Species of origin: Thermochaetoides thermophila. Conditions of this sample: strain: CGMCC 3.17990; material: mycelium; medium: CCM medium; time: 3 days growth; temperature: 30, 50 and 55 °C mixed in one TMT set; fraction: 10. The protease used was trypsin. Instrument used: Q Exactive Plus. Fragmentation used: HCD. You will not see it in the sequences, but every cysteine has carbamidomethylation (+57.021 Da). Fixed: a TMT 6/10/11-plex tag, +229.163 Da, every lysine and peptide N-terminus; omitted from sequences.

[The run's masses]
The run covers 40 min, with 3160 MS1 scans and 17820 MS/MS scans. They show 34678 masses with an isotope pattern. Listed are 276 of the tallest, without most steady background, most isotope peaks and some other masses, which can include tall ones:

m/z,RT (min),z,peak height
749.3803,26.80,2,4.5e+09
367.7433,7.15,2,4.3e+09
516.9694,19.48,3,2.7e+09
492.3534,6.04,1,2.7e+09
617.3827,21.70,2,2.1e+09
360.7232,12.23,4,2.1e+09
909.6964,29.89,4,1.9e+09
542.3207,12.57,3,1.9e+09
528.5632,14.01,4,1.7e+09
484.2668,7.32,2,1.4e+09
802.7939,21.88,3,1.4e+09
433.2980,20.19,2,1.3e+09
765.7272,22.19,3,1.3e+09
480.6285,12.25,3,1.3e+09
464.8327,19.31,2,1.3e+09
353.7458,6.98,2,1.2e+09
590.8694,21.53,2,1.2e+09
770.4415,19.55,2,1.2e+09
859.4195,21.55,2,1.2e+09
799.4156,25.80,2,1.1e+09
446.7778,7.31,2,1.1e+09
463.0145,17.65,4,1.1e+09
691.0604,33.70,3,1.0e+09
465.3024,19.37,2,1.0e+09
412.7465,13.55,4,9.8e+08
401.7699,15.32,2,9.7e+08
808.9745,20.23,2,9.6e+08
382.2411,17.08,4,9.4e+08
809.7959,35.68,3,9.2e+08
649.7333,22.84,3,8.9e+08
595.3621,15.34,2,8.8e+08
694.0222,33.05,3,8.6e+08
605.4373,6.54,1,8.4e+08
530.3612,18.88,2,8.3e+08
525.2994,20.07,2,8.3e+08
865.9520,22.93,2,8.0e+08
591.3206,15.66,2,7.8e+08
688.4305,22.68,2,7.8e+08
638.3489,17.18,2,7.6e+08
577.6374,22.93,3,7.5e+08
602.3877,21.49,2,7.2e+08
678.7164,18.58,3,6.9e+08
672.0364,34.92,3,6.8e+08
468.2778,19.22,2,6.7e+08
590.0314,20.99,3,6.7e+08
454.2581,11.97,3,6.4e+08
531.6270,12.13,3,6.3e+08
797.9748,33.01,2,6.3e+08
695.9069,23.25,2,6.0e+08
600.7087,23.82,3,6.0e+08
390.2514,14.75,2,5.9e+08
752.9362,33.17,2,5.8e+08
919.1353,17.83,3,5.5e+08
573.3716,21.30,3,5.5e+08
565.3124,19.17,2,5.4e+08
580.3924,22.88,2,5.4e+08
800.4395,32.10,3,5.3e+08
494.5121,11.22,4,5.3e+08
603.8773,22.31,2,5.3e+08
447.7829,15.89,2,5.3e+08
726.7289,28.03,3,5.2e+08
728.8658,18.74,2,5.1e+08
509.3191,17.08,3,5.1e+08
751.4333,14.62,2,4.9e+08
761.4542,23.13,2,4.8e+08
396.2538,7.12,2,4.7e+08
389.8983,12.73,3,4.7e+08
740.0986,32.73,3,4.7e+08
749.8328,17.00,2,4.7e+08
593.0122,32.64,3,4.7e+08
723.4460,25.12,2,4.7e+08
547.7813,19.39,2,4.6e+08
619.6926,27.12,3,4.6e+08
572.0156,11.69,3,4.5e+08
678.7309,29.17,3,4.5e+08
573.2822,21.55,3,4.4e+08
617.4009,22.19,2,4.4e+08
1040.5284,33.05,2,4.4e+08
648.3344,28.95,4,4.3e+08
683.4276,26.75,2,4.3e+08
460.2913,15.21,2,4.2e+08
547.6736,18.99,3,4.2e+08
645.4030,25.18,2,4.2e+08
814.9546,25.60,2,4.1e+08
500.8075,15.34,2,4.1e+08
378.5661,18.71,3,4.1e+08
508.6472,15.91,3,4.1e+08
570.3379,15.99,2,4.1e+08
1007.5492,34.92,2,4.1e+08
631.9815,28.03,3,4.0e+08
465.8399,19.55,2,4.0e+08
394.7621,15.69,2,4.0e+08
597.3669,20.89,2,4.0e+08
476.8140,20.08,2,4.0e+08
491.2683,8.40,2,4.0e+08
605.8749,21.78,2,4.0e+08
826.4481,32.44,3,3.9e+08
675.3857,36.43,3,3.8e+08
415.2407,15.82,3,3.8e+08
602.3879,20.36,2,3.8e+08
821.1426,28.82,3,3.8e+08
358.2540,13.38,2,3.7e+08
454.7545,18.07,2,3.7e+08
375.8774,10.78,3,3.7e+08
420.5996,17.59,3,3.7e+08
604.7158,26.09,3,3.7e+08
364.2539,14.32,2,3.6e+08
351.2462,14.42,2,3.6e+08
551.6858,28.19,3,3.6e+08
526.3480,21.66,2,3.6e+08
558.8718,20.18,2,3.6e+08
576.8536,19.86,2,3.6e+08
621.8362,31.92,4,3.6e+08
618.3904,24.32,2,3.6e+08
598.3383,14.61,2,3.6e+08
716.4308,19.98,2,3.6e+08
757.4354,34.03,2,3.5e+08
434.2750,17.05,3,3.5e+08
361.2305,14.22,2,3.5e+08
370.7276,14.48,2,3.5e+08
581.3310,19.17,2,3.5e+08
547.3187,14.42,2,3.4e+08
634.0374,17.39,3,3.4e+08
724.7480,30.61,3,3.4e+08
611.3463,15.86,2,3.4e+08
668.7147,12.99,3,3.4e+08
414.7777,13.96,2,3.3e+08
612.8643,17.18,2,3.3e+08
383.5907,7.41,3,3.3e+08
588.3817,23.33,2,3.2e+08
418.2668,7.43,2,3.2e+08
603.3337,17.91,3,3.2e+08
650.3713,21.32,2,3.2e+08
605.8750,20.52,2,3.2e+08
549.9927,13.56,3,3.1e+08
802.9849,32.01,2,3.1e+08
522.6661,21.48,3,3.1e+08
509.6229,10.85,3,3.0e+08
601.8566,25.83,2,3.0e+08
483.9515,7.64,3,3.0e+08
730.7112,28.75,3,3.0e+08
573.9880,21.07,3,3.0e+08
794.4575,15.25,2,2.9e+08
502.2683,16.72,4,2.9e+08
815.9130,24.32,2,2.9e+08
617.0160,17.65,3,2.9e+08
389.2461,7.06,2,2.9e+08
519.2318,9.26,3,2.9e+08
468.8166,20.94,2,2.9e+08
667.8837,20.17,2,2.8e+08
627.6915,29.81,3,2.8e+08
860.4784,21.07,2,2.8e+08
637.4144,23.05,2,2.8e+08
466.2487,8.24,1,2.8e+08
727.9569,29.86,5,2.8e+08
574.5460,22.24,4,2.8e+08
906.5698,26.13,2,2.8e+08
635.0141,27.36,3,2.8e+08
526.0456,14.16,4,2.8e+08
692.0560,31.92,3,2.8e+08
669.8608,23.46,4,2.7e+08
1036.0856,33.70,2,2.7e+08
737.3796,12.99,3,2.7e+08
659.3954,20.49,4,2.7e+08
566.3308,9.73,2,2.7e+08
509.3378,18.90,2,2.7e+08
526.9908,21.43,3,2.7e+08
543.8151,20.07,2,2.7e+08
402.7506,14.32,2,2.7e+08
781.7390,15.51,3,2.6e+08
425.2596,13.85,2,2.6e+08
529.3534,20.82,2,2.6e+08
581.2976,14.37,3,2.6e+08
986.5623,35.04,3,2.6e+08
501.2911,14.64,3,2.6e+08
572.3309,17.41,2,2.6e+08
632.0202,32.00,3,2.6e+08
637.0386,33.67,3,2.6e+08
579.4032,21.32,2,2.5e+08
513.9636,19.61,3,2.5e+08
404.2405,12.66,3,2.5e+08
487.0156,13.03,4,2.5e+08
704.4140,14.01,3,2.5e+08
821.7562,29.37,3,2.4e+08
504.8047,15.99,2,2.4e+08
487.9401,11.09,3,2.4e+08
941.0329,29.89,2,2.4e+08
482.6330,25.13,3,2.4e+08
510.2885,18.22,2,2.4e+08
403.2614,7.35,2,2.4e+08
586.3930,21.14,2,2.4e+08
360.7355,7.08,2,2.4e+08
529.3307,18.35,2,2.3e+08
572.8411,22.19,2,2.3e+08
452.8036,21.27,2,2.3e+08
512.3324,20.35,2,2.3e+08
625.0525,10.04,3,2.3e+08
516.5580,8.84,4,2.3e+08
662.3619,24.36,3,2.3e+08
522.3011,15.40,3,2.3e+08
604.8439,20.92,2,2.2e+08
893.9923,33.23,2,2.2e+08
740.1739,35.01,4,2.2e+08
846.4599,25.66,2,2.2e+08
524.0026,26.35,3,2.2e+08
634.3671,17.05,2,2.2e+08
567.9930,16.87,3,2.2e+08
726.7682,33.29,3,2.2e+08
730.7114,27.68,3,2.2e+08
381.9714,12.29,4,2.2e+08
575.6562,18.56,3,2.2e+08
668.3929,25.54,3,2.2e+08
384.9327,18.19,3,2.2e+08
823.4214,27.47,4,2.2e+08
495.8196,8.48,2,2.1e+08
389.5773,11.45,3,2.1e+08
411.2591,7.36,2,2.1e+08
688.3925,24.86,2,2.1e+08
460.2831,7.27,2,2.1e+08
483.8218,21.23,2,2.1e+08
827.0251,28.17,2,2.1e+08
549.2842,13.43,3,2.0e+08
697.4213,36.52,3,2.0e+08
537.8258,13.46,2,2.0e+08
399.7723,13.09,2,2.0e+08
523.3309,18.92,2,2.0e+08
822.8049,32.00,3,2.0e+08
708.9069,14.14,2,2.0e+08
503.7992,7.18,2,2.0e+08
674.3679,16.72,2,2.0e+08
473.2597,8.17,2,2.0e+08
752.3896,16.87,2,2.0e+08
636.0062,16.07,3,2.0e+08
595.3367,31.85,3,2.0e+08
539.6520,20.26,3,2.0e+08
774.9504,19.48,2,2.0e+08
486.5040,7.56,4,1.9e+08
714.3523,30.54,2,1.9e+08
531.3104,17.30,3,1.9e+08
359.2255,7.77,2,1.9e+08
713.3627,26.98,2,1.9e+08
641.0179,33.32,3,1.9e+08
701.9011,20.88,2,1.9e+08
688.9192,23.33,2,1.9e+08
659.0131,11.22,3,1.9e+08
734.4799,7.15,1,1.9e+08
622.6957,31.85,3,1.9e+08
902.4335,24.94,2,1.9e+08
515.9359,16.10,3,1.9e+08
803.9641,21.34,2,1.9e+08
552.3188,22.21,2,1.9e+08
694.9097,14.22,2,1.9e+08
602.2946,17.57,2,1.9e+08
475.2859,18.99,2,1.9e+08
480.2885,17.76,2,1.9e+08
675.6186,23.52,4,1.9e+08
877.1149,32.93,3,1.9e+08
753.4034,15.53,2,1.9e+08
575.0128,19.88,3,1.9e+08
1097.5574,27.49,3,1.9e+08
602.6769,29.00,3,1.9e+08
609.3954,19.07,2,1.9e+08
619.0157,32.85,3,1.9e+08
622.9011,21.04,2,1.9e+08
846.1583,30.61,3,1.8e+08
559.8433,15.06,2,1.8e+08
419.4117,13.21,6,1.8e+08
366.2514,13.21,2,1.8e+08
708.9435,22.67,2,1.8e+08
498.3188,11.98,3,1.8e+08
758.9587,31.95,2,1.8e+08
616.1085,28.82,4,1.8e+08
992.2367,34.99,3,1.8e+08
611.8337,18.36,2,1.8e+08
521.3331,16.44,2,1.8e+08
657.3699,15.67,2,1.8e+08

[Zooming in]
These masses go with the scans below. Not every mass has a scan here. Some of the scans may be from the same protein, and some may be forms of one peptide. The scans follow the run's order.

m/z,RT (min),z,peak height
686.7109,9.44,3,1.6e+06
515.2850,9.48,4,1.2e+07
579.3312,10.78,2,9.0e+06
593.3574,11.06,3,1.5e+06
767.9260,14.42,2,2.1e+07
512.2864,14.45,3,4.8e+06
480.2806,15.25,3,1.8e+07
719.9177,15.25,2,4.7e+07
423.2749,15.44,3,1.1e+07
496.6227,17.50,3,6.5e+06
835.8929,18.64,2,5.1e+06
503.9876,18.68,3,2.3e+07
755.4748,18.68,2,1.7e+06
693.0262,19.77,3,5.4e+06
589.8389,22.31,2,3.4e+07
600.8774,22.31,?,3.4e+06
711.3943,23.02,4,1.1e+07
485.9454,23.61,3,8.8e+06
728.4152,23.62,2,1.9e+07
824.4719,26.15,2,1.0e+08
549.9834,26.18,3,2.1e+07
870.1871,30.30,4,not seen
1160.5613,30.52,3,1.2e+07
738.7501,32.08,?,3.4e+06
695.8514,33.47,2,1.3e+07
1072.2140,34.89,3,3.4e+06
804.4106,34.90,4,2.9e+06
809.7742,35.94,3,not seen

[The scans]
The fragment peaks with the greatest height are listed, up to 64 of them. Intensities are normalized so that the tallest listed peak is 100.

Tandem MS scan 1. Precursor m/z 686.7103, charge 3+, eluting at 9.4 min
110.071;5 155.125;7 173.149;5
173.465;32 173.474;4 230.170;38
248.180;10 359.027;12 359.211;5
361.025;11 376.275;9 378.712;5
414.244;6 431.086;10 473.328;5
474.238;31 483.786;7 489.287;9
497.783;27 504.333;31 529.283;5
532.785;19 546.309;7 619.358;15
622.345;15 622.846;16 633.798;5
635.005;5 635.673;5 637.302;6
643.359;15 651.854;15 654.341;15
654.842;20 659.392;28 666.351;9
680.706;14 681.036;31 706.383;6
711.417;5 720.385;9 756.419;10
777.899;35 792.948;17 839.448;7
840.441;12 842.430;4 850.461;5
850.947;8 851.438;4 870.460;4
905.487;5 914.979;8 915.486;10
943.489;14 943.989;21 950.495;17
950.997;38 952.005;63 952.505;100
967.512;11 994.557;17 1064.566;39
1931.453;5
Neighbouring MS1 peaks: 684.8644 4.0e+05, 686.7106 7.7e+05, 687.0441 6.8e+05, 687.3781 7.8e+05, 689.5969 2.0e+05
Call: EDYKPPNHDQK
Certainty: almost certain
Alternative assignments: none
Peak annotations: y7 = 1064.566, tag ion = 230.170, b9^2 = 777.899, y2 = 504.333, b2 = 474.238, p-NH3^3 = 681.036, b4^2 = 497.783, y7^2 = 532.785, y9^2 = 792.948, y6-NH3 = 950.495, b4 = 994.557, y3 = 619.358, b7^2 = 651.854, p-H2O^3 = 680.706, y6 = 967.512, y4 = 756.419, b8^2 = 720.385, y1 = 376.275, b5^2 = 546.309, b3 = 637.302, y8^2 = 711.417, y10^2 = 850.461, b1 = 359.211, y4^2 = 378.712, H immonium = 110.071, y5 = 870.460

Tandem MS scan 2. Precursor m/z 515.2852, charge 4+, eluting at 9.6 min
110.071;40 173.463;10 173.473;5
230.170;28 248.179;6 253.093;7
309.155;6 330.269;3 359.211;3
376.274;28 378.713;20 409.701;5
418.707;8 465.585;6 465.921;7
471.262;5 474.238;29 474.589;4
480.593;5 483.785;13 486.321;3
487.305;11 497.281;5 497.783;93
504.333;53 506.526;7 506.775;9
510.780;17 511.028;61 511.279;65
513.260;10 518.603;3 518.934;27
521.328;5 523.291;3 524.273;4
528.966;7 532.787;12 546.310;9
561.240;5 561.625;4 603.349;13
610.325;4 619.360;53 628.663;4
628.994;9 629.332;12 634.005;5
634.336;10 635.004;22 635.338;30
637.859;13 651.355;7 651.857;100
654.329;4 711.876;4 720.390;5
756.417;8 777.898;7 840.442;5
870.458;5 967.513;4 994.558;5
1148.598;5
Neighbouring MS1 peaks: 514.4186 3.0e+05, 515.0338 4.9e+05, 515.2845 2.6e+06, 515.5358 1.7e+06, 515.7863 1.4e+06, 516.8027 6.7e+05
The same neutral mass as scan 1, at another charge and at about the same time. The peaks in common include that scan's y1, y2, y3, y4, y4^2, y5, y6 and y7^2.
Call: EDYKPPNHDQK
Certainty: almost certain
Alternative assignments: none
Peak annotations: b7^2 = 651.857, b4^2 = 497.783, p-NH3^4 isotope = 511.279, p-NH3^4 = 511.028, y2 = 504.333, y3 = 619.360, H immonium = 110.071, b2 = 474.238, tag ion = 230.170, y1 = 376.274, b9^3 = 518.934, y4^2 = 378.713, p-H2O^4 = 510.780, y7^2 = 532.787, y2-NH3 = 487.305, b5^2 = 546.310, y4 = 756.417, y9^3 = 528.966, HD internal = 253.093, b9^2 = 777.898, PPN internal = 309.155, b4 = 994.558, YK internal = 521.328, b8^3 = 480.593, b8^2 = 720.390, y5 = 870.458, PPNHD internal = 561.240, y7-NH3^2 = 524.273, b10^3 = 561.625, b8-NH3^2 = 711.876, y6 = 967.513, y2-H2O = 486.321, b1 = 359.211

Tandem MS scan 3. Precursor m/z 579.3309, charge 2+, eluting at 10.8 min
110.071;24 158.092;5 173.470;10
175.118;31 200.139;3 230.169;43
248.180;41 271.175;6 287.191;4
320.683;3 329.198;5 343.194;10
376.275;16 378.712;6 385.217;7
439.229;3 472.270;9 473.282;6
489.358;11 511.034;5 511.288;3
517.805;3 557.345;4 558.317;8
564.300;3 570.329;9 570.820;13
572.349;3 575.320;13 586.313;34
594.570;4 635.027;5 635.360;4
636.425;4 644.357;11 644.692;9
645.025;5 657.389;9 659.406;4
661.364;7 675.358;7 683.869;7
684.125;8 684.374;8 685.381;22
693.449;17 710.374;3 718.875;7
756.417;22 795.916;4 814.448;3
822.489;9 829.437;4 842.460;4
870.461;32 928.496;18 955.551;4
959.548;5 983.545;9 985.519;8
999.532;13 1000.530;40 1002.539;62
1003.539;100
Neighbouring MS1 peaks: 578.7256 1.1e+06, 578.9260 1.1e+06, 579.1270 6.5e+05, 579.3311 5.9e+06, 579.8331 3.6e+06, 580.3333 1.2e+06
Call: GGQNVANLR
Certainty: almost certain
Alternative assignments: none
Peak annotations: tag ion = 230.169, b4 = 586.313, b7 = 870.461, y1 = 175.118, b6 = 756.417, b5 = 685.381, p-NH3^2 = 570.820, b8 = 983.545, p-H2O^2 = 570.329, b3 = 472.270, a5 = 657.389, a4 = 558.317, y3-NH3 = 385.217, y2-NH3 = 271.175, y4 = 473.282, y1-NH3 = 158.092, b1 = 287.191, a7 = 842.460, a8 = 955.551, y5 = 572.349, y7 = 814.448

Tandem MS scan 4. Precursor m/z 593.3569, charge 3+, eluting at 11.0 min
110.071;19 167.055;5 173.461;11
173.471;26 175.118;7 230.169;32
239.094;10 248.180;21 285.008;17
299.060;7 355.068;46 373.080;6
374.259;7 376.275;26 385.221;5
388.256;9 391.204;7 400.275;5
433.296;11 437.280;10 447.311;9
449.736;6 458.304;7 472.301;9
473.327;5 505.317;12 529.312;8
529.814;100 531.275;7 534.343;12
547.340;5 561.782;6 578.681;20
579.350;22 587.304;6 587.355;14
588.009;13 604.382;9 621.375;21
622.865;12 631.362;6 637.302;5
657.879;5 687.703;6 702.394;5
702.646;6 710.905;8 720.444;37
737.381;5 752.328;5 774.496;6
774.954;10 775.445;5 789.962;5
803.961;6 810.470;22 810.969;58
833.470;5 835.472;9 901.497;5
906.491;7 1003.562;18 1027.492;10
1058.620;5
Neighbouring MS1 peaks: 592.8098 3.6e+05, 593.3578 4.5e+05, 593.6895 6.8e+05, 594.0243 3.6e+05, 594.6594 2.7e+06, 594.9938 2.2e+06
Call: SKTPADVSSAK
Certainty: almost certain
Alternative assignments: none
Peak annotations: b6^2 = 529.814, y5 = 720.444, tag ion = 230.169, y1 = 376.275, b7^2 = 579.350, y4 = 621.375, y8 = 1003.562, p-H2O^3 = 587.355, b8^2 = 622.865, y3 = 534.343, y2 = 447.311, y6 = 835.472, b5^2 = 472.301, b3^2 = 388.256, b6 = 1058.620

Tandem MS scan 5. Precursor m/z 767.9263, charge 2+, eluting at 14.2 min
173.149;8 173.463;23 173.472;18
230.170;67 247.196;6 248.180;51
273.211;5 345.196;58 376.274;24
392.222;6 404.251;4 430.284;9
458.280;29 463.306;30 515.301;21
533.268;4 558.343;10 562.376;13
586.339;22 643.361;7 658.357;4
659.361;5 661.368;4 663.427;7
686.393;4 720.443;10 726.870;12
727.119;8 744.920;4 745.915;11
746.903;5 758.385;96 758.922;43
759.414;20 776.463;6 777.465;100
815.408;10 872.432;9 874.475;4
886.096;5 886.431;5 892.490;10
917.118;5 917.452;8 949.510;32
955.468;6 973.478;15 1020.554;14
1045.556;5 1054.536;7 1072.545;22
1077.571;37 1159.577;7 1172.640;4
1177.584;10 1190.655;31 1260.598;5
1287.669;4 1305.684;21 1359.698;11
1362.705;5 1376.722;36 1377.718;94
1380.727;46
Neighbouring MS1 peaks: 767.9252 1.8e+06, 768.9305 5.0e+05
Call: DLGAGN[+0.9840]GGTVSK
Certainty: almost certain
Alternative assignments: none
Peak annotations: y6 = 777.465, b6 = 758.385, tag ion = 230.170, b1 = 345.196, p-H2O^2 = 758.922, y10 = 1077.571, y8 = 949.510, y11 = 1190.655, y2 = 463.306, b2 = 458.280, y1 = 376.274, b4 = 586.339, b10 = 1072.545, b3 = 515.301, p-NH3^2 = 759.414, b9 = 973.478, y9 = 1020.554, y3 = 562.376, b7 = 815.408, y5 = 720.443, y7 = 892.490, a4 = 558.343, b8 = 872.432, a2 = 430.284, b5 = 643.361, b11 = 1159.577, b10-H2O = 1054.536, y4 = 663.427, b9-H2O = 955.468, y11-H2O = 1172.640, y7-H2O = 874.475

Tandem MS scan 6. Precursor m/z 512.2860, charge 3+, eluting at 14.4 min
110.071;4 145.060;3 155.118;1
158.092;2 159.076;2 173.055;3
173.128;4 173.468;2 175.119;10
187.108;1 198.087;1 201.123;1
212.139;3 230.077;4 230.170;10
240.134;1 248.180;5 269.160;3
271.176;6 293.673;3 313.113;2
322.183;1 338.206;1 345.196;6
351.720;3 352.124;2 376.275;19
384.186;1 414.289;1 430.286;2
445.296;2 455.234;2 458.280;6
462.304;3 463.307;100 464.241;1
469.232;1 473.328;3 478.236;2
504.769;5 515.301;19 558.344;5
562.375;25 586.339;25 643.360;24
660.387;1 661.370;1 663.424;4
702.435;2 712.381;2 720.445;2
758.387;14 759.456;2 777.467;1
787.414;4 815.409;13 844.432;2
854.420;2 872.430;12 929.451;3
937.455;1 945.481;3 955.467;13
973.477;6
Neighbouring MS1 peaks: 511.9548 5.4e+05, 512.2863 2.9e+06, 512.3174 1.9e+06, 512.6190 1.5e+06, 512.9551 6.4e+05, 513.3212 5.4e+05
The same neutral mass as scan 5, at another charge and at about the same time. Recurring here: scan 5's b8, b9, y1, y2, y3, y4, y5 and y6.
Call: DLGAGN[+0.9840]GGTVSK
Certainty: almost certain
Alternative assignments: none
Peak annotations: y2 = 463.307, y3 = 562.375, b4 = 586.339, b5 = 643.360, y1 = 376.275, b3 = 515.301, b6 = 758.387, b9-H2O = 955.467, b7 = 815.409, b8 = 872.430, tag ion = 230.170, b2 = 458.280, b9 = 973.477, b1 = 345.196, a4 = 558.344, GN[+0.9840]G internal = 230.077, a7 = 787.414, y4 = 663.424, TV-CO internal = 173.128, GN[+0.9840] internal = 173.055, y5-H2O^2 = 351.720, GN[+0.9840]-CO internal = 145.060, a9 = 945.481, y5-H2O = 702.435, y5 = 720.445, b8-H2O = 854.420, a8 = 844.432, GT internal = 159.076, a2 = 430.286, y2-H2O = 445.296, y6-H2O = 759.456, TV internal = 201.123, y6 = 777.467, VS internal = 187.108

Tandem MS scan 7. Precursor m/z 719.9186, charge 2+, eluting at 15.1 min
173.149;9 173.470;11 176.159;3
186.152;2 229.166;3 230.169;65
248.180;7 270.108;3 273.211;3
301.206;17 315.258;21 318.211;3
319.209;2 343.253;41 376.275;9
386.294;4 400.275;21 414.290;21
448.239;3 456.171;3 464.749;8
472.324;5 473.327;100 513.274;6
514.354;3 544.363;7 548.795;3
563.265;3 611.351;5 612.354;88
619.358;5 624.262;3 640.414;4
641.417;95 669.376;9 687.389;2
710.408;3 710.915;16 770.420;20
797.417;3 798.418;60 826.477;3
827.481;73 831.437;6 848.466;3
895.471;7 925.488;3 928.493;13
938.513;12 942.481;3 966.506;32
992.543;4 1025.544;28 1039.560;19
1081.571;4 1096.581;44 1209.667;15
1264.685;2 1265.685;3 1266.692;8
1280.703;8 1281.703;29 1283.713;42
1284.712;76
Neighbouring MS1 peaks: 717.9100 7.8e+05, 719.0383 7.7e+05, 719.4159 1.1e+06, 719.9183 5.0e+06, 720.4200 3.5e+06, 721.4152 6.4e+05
Call: LGPDGEPAPK
Certainty: almost certain
Alternative assignments: none
Peak annotations: y2 = 473.327, y4 = 641.417, b4 = 612.354, y6 = 827.481, tag ion = 230.169, b6 = 798.418, y9 = 1096.581, b1 = 343.253, b8 = 966.506, a1 = 315.258, b2 = 400.275, a6 = 770.420, y8 = 1039.560, p-H2O^2 = 710.915, a8 = 938.513, y1 = 376.275, b5 = 669.376, b7 = 895.471, y3 = 544.363, y7-NH3 = 925.488, y9^2 = 548.795, GPD internal = 270.108

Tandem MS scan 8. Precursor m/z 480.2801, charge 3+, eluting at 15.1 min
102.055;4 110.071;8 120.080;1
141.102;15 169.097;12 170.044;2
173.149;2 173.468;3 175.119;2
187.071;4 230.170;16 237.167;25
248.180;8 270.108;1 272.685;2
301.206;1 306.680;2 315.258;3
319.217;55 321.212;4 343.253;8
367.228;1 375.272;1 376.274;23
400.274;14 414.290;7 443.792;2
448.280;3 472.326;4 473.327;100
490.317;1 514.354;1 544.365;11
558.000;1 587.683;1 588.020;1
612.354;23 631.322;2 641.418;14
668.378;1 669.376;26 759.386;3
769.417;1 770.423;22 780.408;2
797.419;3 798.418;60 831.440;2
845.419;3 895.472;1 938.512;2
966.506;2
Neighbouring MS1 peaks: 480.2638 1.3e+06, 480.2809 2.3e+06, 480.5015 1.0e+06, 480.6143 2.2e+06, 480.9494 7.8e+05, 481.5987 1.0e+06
The same neutral mass as scan 7, at another charge and at about the same time. Recurring here: scan 7's b5, b6, b7, b8, y1, y2, y3 and y4.
Call: LGPDGEPAPK
Certainty: almost certain
Alternative assignments: none
Peak annotations: y2 = 473.327, b6 = 798.418, b5 = 669.376, y2^2 = 237.167, b4 = 612.354, y1 = 376.274, a6 = 770.423, tag ion = 230.170, PA-CO internal = 141.102, b2 = 400.274, y4 = 641.418, PA internal = 169.097, y3 = 544.365, b1 = 343.253, GE internal = 187.071, y4^2 = 321.212, E immonium = 102.055, a1 = 315.258, b6-H2O = 780.408, a8 = 938.512, b8 = 966.506, y3^2 = 272.685, b7 = 895.472, GPD internal = 270.108

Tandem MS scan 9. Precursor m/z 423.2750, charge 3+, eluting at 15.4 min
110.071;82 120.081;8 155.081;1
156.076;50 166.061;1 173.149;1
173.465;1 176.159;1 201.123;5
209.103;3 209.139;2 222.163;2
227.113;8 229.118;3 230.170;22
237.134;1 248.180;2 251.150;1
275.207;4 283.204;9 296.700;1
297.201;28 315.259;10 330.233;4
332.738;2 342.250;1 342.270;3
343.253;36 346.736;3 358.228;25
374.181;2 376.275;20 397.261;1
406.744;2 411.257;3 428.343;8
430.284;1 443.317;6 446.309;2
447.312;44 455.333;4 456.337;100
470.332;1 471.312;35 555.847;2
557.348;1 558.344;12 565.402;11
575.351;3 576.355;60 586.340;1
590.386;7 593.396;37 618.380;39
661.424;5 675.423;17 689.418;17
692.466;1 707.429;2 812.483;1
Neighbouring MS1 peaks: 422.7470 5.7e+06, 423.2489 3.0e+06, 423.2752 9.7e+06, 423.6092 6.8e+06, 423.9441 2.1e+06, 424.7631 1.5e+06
Call: IIHVEAK
Certainty: almost certain
Alternative assignments: none
Peak annotations: b2 = 456.337, H immonium = 110.071, y3 = 576.355, y2 = 447.312, b3 = 593.396, b1 = 343.253, b3^2 = 297.201, tag ion = 230.170, y1 = 376.275, y4 = 675.423, y3-H2O = 558.344, a3 = 565.402, a1 = 315.259, a2 = 428.343, VE-CO internal = 201.123, b5^2 = 411.257, VE internal = 229.118, b4^2 = 346.736, y5^2 = 406.744, HV-CO internal = 209.139, HV internal = 237.134, b4 = 692.466, y2-NH3 = 430.284, y5 = 812.483, IH internal = 251.150

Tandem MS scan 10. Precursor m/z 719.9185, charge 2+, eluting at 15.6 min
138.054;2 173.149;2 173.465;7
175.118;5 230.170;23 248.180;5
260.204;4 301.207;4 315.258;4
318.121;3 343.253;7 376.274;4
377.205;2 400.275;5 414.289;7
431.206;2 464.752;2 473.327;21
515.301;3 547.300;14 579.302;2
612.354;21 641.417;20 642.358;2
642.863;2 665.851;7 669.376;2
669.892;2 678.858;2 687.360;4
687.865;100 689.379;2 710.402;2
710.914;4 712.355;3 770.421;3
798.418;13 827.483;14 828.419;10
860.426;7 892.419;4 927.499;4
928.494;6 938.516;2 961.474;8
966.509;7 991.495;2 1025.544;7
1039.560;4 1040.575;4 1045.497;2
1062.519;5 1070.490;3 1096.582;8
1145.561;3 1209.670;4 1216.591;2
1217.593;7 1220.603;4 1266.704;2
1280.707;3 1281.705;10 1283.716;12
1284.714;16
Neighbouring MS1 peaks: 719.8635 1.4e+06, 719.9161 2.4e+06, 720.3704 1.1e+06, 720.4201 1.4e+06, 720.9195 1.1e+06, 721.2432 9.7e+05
Same precursor as scan 7. The peaks in common include scan 7's b6, b8, y1, y2, y4, y6, y8 and y9.
Call: LGPDGEPAPK
Certainty: almost certain
Alternative assignments: none
Peak annotations: tag ion = 230.170, y2 = 473.327, b4 = 612.354, y4 = 641.417, y6 = 827.483, b6 = 798.418, y9 = 1096.582, b8 = 966.509, b1 = 343.253, b2 = 400.275, a1 = 315.258, y1 = 376.274, y8 = 1039.560, p-H2O^2 = 710.914, a6 = 770.421, a8 = 938.516, b5 = 669.376

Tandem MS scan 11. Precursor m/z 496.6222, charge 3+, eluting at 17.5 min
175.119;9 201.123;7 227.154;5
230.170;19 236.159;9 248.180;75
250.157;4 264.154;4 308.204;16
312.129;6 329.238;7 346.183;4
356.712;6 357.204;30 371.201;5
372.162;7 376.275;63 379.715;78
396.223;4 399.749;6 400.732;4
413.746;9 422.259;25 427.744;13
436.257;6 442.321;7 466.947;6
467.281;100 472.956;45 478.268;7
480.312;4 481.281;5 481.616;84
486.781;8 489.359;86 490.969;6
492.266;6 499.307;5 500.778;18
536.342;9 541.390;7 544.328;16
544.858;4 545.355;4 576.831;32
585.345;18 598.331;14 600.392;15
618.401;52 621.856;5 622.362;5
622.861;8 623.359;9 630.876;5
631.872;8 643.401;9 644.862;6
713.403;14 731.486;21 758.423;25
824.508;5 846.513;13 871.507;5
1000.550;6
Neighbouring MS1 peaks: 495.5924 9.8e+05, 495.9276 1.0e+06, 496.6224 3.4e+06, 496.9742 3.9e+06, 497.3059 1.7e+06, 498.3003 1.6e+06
Call: no peptide assigned

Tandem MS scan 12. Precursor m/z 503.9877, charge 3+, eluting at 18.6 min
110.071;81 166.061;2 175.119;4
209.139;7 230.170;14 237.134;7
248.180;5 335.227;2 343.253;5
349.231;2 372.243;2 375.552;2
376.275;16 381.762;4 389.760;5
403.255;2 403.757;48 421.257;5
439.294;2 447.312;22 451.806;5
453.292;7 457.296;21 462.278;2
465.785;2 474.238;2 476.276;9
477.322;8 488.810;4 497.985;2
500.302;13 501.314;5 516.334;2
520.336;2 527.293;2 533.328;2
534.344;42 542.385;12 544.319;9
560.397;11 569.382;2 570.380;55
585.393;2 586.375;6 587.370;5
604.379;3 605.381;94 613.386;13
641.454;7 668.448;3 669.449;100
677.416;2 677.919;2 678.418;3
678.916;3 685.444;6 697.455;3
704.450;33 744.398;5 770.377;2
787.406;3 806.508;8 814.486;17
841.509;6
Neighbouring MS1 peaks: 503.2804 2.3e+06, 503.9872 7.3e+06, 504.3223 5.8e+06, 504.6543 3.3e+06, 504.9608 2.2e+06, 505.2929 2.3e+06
Call: LNIVHVAGTK
Certainty: almost certain
Alternative assignments: none
Peak annotations: b4 = 669.449, y4 = 605.381, H immonium = 110.071, b3 = 570.380, b5^2 = 403.757, y3 = 534.344, y5 = 704.450, b2 = 457.296, y1 = 376.275, tag ion = 230.170, a3 = 542.385, y2 = 477.322, b5 = 806.508, VH-CO internal = 209.139, b6^2 = 453.292, VH internal = 237.134, a4 = 641.454, y6 = 841.509, y6^2 = 421.257, b1 = 343.253, y4-H2O = 587.370, b7^2 = 488.810, y3-H2O = 516.334, p-H2O^3 = 497.985, y7-NH3^2 = 462.278
Likely co-fragmented peptide: IVGSVEHIAK, charge 3, m/z 504.32; its peaks: y2 = 447.312, y3 = 560.397, b4 = 586.375, b5 = 685.444, y4 = 697.455, b6 = 814.486

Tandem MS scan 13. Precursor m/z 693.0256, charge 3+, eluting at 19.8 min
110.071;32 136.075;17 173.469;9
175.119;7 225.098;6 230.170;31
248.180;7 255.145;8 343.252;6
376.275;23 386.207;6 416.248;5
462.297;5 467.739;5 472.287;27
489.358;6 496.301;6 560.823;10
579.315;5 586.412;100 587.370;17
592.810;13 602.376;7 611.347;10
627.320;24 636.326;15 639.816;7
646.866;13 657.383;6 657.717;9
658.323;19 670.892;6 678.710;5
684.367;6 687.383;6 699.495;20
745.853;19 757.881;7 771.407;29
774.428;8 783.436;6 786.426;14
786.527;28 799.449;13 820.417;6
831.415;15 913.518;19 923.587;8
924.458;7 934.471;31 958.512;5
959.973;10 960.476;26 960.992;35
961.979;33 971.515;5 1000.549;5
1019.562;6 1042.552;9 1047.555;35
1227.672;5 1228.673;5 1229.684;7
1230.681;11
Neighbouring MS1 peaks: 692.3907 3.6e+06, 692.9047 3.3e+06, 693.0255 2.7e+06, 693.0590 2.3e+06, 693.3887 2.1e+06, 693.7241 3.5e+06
Call: WFAGECAARPDGGPK
Certainty: highly likely
Alternative assignments: none
Peak annotations: tag ion = 230.170, y1 = 376.275, b11^2 = 745.853, y4 = 587.370, y14^2 = 831.415, y6 = 799.449, b9^2 = 639.816, y13^2 = 757.881, b5 = 820.417, b1 = 416.248

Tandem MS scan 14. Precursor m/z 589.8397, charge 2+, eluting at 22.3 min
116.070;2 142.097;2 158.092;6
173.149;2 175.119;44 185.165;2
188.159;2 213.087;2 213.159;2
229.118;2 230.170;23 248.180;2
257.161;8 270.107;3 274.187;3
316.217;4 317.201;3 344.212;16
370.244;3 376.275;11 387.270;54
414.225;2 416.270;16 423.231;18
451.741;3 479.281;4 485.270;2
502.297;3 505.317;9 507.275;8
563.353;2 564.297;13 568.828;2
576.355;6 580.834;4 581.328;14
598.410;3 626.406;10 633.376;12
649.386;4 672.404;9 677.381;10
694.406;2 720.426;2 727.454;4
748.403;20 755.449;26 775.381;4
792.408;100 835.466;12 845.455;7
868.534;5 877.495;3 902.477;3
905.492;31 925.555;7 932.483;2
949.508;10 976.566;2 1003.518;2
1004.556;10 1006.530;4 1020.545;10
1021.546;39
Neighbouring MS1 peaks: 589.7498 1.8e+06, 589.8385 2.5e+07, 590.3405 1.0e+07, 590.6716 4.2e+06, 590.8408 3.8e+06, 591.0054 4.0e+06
Call: NYGLDLVR
Certainty: almost certain
Alternative assignments: none
Peak annotations: b5 = 792.408, y3 = 387.270, y1 = 175.119, b6 = 905.492, tag ion = 230.170, b1 = 344.212, p-NH3^2 = 581.328, b3 = 564.297, y7 = 835.466, b4 = 677.381, b7 = 1004.556, y6 = 672.404, y2-NH3 = 257.161, b2 = 507.275, y1-NH3 = 158.092, b5-NH3 = 775.381, a1 = 316.217, a2 = 479.281, p-H2O^2 = 580.834, a4 = 649.386, y2 = 274.187, a6 = 877.495, y4 = 502.297, y3-NH3 = 370.244, LV-CO internal = 185.165, a7 = 976.566, LD internal = 229.118, y4-NH3 = 485.270, LV internal = 213.159

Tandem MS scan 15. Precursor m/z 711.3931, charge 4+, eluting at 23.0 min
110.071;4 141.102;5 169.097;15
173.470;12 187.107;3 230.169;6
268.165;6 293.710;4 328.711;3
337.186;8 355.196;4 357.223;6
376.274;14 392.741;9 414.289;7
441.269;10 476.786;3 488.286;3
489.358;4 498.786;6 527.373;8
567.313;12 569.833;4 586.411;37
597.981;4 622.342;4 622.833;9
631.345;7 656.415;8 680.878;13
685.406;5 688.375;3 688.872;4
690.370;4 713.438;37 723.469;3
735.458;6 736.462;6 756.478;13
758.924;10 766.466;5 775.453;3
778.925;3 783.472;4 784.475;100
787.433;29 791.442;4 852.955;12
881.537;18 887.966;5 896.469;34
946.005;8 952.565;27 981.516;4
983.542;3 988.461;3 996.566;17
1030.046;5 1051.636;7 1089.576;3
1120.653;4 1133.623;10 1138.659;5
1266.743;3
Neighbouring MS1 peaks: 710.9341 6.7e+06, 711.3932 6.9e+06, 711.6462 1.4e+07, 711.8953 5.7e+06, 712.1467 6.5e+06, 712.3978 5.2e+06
Call: ALLEGAPAVSMGGVVQHN[+0.9840]GTHPIK
Certainty: almost certain
Alternative assignments: none
Peak annotations: b6 = 784.475, y3 = 586.411, b5 = 713.438, y15^2 = 896.469, y13^2 = 787.433, b8 = 952.565, y7 = 996.566, AP internal = 169.097, y1 = 376.274, y10^2 = 680.878, a6 = 756.478, y8^2 = 567.313, y14^2 = 852.955, y12^2 = 758.924, y6^2 = 441.269, y8 = 1133.623, y9-NH3^2 = 622.833, b3 = 527.373, y16^2 = 946.005, b4 = 656.415, b9 = 1051.636, y9^2 = 631.345, b2 = 414.289, tag ion = 230.169, y7^2 = 498.786, PAV internal = 268.165, b6-H2O = 766.466, y18^2 = 1030.046, b10 = 1138.659, AP-CO internal = 141.102, b10-H2O = 1120.653, y15^3 = 597.981, PAVS internal = 355.196, b18^2 = 981.516, y2 = 489.358, H immonium = 110.071, y9-H2O^2 = 622.342, y3^2 = 293.710, y4 = 723.469, y13-NH3^2 = 778.925, VS internal = 187.107

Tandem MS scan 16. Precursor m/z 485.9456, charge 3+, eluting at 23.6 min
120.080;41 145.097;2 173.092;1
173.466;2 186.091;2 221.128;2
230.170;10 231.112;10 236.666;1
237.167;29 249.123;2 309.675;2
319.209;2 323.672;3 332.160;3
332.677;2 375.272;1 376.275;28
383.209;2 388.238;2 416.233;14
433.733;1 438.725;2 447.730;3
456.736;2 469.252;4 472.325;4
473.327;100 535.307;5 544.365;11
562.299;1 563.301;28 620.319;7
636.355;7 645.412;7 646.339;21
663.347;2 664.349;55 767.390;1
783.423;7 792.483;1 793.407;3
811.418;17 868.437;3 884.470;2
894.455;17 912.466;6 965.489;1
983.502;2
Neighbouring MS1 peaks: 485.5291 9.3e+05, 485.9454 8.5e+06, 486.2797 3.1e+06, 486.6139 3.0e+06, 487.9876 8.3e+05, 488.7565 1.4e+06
Call: GEFTFTAPK
Certainty: almost certain
Alternative assignments: none
Peak annotations: y2 = 473.327, b4 = 664.349, F immonium = 120.080, y2^2 = 237.167, b3 = 563.301, y1 = 376.275, b4-H2O = 646.339, b5 = 811.418, b6-H2O = 894.455, b2 = 416.233, y3 = 544.365, FT-H2O internal = 231.112, tag ion = 230.170, a4 = 636.355, y4 = 645.412, a5 = 783.423, b6 = 912.466, a3 = 535.307, b5-H2O = 793.407, FT-CO internal = 221.128, TA-CO internal = 145.097, a2 = 388.238, a6 = 884.470, FT internal = 249.123, b7 = 983.502, TA internal = 173.092, b7-H2O = 965.489, y5 = 792.483

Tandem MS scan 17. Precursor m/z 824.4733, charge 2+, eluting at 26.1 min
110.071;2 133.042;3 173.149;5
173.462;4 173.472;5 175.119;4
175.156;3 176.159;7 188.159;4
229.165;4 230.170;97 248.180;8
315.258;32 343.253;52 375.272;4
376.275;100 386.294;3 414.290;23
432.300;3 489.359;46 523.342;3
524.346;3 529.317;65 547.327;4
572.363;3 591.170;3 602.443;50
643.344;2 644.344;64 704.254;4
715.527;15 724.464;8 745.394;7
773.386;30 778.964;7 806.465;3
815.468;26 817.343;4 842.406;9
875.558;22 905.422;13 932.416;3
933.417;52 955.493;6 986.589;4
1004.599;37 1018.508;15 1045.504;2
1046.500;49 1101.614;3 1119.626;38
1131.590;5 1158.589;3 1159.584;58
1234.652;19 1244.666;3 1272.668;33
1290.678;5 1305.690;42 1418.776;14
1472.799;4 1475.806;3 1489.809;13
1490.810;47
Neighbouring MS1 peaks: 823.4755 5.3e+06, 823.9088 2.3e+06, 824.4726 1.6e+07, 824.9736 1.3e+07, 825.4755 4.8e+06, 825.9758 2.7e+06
Call: IADDECILIK
Certainty: almost certain
Alternative assignments: none
Peak annotations: y1 = 376.275, tag ion = 230.170, b3 = 529.317, b4 = 644.344, b8 = 1159.584, b1 = 343.253, b6 = 933.417, y3 = 602.443, b7 = 1046.500, y2 = 489.359, y9 = 1305.690, y7 = 1119.626, y6 = 1004.599, b9 = 1272.668, a1 = 315.258, b5 = 773.386, p-H2O^2 = 815.468, b2 = 414.290, y5 = 875.558, y8 = 1234.652, y4 = 715.527, a7 = 1018.508, a6 = 905.422, a5 = 745.394, a8 = 1131.590, y6-H2O = 986.589, a2 = 386.294, y7-H2O = 1101.614, a9 = 1244.666, C(cam) immonium = 133.042

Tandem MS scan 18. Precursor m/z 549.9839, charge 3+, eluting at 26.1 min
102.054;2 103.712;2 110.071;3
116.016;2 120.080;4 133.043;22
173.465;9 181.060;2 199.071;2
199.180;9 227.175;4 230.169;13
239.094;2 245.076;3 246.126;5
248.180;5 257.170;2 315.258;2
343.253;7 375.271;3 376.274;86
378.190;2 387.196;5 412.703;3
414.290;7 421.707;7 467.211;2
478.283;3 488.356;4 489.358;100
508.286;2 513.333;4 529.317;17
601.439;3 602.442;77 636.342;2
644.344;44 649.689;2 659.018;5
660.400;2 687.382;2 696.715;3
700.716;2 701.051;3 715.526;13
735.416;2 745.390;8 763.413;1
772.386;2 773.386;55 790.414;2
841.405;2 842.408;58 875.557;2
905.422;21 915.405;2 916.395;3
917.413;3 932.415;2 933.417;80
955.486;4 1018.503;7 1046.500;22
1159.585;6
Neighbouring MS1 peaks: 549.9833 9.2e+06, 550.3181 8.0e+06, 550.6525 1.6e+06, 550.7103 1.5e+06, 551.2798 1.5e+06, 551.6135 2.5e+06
The same neutral mass as scan 17, at another charge and at about the same time. The peaks in common include scan 17's b6, b7, b8, y1, y2, y3, y4 and y5.
Call: IADDECILIK
Certainty: almost certain
Alternative assignments: none
Peak annotations: y2 = 489.358, y1 = 376.274, b6 = 933.417, y3 = 602.442, b5 = 773.386, b4 = 644.344, C(cam) immonium = 133.043, b7 = 1046.500, a6 = 905.422, b3 = 529.317, y4 = 715.526, tag ion = 230.169, IL-CO internal = 199.180, a5 = 745.390, b2 = 414.290, a7 = 1018.503, b1 = 343.253, b8 = 1159.585, IL internal = 227.175, DE internal = 245.076, E immonium = 102.054, a1 = 315.258, y5 = 875.557, b6-H2O = 915.405

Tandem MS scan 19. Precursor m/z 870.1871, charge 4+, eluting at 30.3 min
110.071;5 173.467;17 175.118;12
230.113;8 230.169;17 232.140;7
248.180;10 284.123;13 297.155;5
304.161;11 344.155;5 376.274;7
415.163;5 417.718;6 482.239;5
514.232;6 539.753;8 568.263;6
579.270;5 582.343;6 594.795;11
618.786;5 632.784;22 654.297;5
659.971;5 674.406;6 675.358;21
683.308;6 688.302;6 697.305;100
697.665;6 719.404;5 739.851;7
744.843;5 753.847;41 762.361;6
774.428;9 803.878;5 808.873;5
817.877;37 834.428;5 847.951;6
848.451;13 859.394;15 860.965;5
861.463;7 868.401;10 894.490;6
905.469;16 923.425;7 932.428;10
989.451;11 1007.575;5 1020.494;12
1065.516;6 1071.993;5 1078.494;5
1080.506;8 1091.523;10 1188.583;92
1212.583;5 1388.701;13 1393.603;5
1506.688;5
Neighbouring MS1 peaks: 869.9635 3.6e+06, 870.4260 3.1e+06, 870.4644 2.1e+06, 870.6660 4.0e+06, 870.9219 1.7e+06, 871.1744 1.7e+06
Call: GPPTHDENGEEIQTQNISIPADMVGCIIGR
Certainty: highly likely
Alternative assignments: none
Peak annotations: y11 = 1188.583, y6 = 675.358, tag ion = 230.169, y8 = 905.469, b14-NH3^2 = 859.394, y13 = 1388.701, PAD internal = 284.123, y1 = 175.118, y9 = 1020.494, y11^2 = 594.795, y10 = 1091.523, y7 = 774.428, b18-NH3^2 = 1080.506, y2 = 232.140, b15-NH3^2 = 923.425, PADMV internal = 514.232, b4 = 582.343, b6^2 = 417.718, b11-NH3^2 = 688.302, b7^2 = 482.239, b6 = 834.428, b5 = 719.404, b12-NH3^2 = 744.843, TQN internal = 344.155, b13-NH3^2 = 808.873, H immonium = 110.071, PADM internal = 415.163

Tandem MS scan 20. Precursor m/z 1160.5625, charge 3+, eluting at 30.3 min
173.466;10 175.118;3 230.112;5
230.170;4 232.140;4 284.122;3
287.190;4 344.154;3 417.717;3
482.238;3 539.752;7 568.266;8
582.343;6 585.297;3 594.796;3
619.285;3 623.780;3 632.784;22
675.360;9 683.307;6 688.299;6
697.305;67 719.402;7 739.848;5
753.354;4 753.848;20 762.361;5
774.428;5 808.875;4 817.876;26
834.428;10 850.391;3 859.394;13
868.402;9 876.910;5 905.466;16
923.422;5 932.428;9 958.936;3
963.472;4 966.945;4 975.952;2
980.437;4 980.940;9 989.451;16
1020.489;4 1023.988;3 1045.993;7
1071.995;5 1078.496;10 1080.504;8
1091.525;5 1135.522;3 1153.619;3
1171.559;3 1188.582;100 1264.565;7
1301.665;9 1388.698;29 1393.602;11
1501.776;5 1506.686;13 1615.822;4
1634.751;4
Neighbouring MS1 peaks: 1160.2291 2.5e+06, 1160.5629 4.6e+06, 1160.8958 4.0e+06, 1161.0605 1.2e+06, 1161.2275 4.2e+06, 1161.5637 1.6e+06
Call: GPPTHDEN[+0.9840]GEEIQTQNISIPADMVGCIIGR selected as M+1
Certainty: highly likely
Alternative assignments: none
Peak annotations: y11 = 1188.582, b11^2 = 697.305, y13 = 1388.698, b13^2 = 817.876, b10^2 = 632.784, b12^2 = 753.848, b16^2 = 989.451, y8 = 905.466, b14-H2O^2 = 859.394, b12 = 1506.686, b11 = 1393.602, b8 = 1078.496, b6 = 834.428, y12 = 1301.665, y6 = 675.360, b15^2 = 932.428, b16-NH3^2 = 980.940, b14^2 = 868.402, b18-H2O^2 = 1080.504, b9^2 = 568.266, b8^2 = 539.752, b10 = 1264.565, b5 = 719.402, b17^2 = 1045.993, b4 = 582.343, b11-H2O^2 = 688.299, y7 = 774.428, y10 = 1091.525, QT internal = 230.112, y14 = 1501.776, b15-H2O^2 = 923.422, b13 = 1634.751, y9 = 1020.489, y15 = 1615.822, y2 = 232.140, tag ion = 230.170, b16-H2O^2 = 980.437, b7 = 963.472, b1 = 287.190, b13-H2O^2 = 808.875, y1 = 175.118, b6^2 = 417.717, b7^2 = 482.238, TQN internal = 344.154, b9 = 1135.522, y11^2 = 594.796, y11-NH3 = 1171.559, PAD internal = 284.122, b10-H2O^2 = 623.780

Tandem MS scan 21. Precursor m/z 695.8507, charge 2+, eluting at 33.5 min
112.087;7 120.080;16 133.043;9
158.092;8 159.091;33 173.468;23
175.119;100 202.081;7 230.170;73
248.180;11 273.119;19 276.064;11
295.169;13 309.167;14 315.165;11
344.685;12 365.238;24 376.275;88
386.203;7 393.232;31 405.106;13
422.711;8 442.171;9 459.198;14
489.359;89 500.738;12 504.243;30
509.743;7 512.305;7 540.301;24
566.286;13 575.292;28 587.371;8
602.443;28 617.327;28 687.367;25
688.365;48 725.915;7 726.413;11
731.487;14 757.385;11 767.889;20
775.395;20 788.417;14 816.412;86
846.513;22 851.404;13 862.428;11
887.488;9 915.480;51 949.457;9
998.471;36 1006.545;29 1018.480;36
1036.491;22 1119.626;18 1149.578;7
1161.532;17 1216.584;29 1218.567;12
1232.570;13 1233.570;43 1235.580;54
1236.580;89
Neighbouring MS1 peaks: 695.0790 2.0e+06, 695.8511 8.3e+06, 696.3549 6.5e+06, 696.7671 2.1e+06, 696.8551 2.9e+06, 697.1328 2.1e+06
Call: YFFEVWDR
Certainty: almost certain
Alternative assignments: none
Peak annotations: y1 = 175.119, b4 = 816.412, tag ion = 230.170, b5 = 915.480, y7 = 998.471, W immonium = 159.091, b1 = 393.232, b7 = 1216.584, y4 = 575.292, b3 = 687.367, b2 = 540.301, a1 = 365.238, y2-NH3 = 273.119, F immonium = 120.080, y3-NH3 = 459.198, a4 = 788.417, y6 = 851.404, a5 = 887.488, y1-NH3 = 158.092, a2 = 512.305, R-NH3 immonium = 112.087

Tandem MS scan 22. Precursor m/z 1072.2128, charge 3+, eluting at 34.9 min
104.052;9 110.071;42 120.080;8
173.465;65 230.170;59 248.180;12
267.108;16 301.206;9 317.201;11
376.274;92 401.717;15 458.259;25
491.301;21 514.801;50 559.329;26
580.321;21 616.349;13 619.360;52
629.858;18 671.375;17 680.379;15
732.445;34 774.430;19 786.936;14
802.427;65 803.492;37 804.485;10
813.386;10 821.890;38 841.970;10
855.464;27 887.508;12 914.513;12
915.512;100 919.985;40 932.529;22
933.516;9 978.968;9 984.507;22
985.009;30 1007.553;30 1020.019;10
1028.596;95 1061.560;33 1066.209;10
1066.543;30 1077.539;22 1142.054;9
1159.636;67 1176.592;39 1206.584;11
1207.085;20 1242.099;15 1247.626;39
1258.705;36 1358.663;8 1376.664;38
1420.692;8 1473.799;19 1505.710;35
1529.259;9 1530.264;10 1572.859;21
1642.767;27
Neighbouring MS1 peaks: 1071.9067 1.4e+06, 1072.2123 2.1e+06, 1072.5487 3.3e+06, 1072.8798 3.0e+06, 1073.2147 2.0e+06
Call: SIEGWIIMVTNVHEEADEEAIQDK
Certainty: almost certain
Alternative assignments: none
Peak annotations: b6 = 915.512, b7 = 1028.596, y1 = 376.274, b8 = 1159.636, b5 = 802.427, tag ion = 230.170, y3 = 619.360, H immonium = 110.071, b14^2 = 919.985, y9 = 1247.626, y8 = 1176.592, y12^2 = 821.890, y10 = 1376.664, b9 = 1258.705, y11 = 1505.710, y4 = 732.445, y7 = 1061.560, p-NH3^3 = 1066.543, b15^2 isotope = 985.009, b13^2 = 855.464, y12 = 1642.767, b3 = 559.329, b17^2 = 1077.539, y6 = 932.529, b15^2 = 984.507, b12 = 1572.859, y2 = 491.301, b19^2 isotope = 1207.085, a5 = 774.430, b11 = 1473.799, HE internal = 267.108, b20^2 = 1242.099, b4 = 616.349, y6-H2O = 914.513, b19^2 = 1206.584, b1 = 317.201, p-H2O^3 = 1066.209, b16^2 = 1020.019, b18^2 = 1142.054, y15^2 = 978.968, M immonium = 104.052, y10-H2O = 1358.663

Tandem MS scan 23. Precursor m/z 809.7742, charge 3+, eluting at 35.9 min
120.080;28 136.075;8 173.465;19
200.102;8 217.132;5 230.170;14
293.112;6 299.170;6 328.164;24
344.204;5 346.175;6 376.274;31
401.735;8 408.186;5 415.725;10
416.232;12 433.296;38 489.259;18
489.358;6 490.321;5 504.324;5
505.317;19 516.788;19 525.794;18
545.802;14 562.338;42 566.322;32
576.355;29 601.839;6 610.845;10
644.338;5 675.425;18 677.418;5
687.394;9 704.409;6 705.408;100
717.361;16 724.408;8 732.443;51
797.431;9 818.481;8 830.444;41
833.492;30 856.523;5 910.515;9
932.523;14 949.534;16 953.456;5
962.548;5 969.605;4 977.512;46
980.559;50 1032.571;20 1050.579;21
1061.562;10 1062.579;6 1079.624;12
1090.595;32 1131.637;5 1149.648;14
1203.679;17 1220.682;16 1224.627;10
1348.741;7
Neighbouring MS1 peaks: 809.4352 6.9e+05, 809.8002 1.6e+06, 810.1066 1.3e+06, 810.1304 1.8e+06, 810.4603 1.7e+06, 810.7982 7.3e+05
Call: AN[+0.9840]ETALFLLYENLEAEK
Certainty: highly likely
Alternative assignments: none
Peak annotations: b7 = 977.512, b6 = 830.444, b8 = 1090.595, y1 = 376.274, y3 = 576.355, F immonium = 120.080, y2 = 505.317, b9 = 1203.679, b5 = 717.361, tag ion = 230.170, y6 = 932.523, b2 = 416.232, y8 = 1224.627, y7 = 1061.562, y5 = 818.481, Y immonium = 136.075, b10-H2O = 1348.741, YE internal = 293.112

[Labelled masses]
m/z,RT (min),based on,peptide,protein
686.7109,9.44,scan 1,EDYKPPNHDQK,NDT80 domain-containing protein (G0SG81)
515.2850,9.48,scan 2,EDYKPPNHDQK,NDT80 domain-containing protein (G0SG81)
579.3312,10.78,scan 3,GGQNVANLR,K Homology domain-containing protein (G0S5Z9)
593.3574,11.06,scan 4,SKTPADVSSAK,Putative RNA binding protein (G0SHT8)
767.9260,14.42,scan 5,DLGAGN[+0.9840]GGTVSK,MAP kinase kinase-like protein (G0SDA6)
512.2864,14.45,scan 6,DLGAGN[+0.9840]GGTVSK,MAP kinase kinase-like protein (G0SDA6)
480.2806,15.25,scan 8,LGPDGEPAPK,K Homology domain-containing protein (G0S5Z9)
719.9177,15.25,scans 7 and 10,LGPDGEPAPK,K Homology domain-containing protein (G0S5Z9)
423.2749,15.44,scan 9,IIHVEAK,MAP kinase kinase-like protein (G0SDA6)
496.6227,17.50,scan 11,no label,-
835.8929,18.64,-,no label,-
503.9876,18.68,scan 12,LNIVHVAGTK,Folylpolyglutamate synthase (G0SHY7)
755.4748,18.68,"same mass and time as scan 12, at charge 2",LNIVHVAGTK,Folylpolyglutamate synthase (G0SHY7)
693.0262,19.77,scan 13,WFAGECAARPDGGPK,Folylpolyglutamate synthase (G0SHY7)
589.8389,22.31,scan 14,NYGLDLVR,T-complex protein 1 subunit alpha (G0S7A2)
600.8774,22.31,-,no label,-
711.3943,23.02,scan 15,ALLEGAPAVSMGGVVQHN[+0.9840]GTHPIK,K Homology domain-containing protein (G0S5Z9)
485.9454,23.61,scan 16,GEFTFTAPK,NDT80 domain-containing protein (G0SG81)
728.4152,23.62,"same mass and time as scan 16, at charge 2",GEFTFTAPK,NDT80 domain-containing protein (G0SG81)
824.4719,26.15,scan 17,IADDECILIK,T-complex protein 1 subunit alpha (G0S7A2)
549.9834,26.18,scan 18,IADDECILIK,T-complex protein 1 subunit alpha (G0S7A2)
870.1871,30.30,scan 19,GPPTHDENGEEIQTQNISIPADMVGCIIGR,K Homology domain-containing protein (G0S5Z9)
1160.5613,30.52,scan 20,GPPTHDEN[+0.9840]GEEIQTQNISIPADMVGCIIGR selected as M+1,K Homology domain-containing protein (G0S5Z9)
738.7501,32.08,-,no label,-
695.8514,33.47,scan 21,YFFEVWDR,Folylpolyglutamate synthase (G0SHY7)
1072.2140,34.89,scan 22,SIEGWIIMVTNVHEEADEEAIQDK,Putative RNA binding protein (G0SHT8)
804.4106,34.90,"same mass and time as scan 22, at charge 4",SIEGWIIMVTNVHEEADEEAIQDK,Putative RNA binding protein (G0SHT8)
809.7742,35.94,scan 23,AN[+0.9840]ETALFLLYENLEAEK,K Homology domain-containing protein (G0S5Z9)

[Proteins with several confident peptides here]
- Scans 1, 2 and 16: 2 peptides of NDT80 domain-containing protein (CTHT_0065380, G0SG81, Chaetomium thermophilum). These scans cover residues 116-126 and 394-402 of its 759 residues.
- Scans 3, 7, 8, 10, 15, 19, 20 and 23: 5 peptides of K Homology domain-containing protein (CTHT_0025510, G0S5Z9, Chaetomium thermophilum). These scans cover residues 32-41, 69-77, 117-140, 265-294 and 333-349 of its 373 residues.
- Scans 4 and 22: 2 peptides of Putative RNA binding protein (CTHT_0073330, G0SHT8, Chaetomium thermophilum). These scans cover residues 25-35 and 50-73 of its 174 residues.
- Scans 5, 6 and 9: 2 peptides of MAP kinase kinase-like protein (CTHT_0051090, G0SDA6, Chaetomium thermophilum). These scans cover residues 65-76 and 90-96 of its 484 residues.
- Scans 12, 13 and 21: 3 peptides of Folylpolyglutamate synthase (CTHT_0073840, G0SHY7, Chaetomium thermophilum). These scans cover residues 60-69, 125-132 and 346-360 of its 494 residues.
- Scans 14, 17 and 18: 2 peptides of T-complex protein 1 subunit alpha (CTHT_0036130, G0S7A2, Chaetomium thermophilum). These scans cover residues 364-373 and 505-512 of its 566 residues.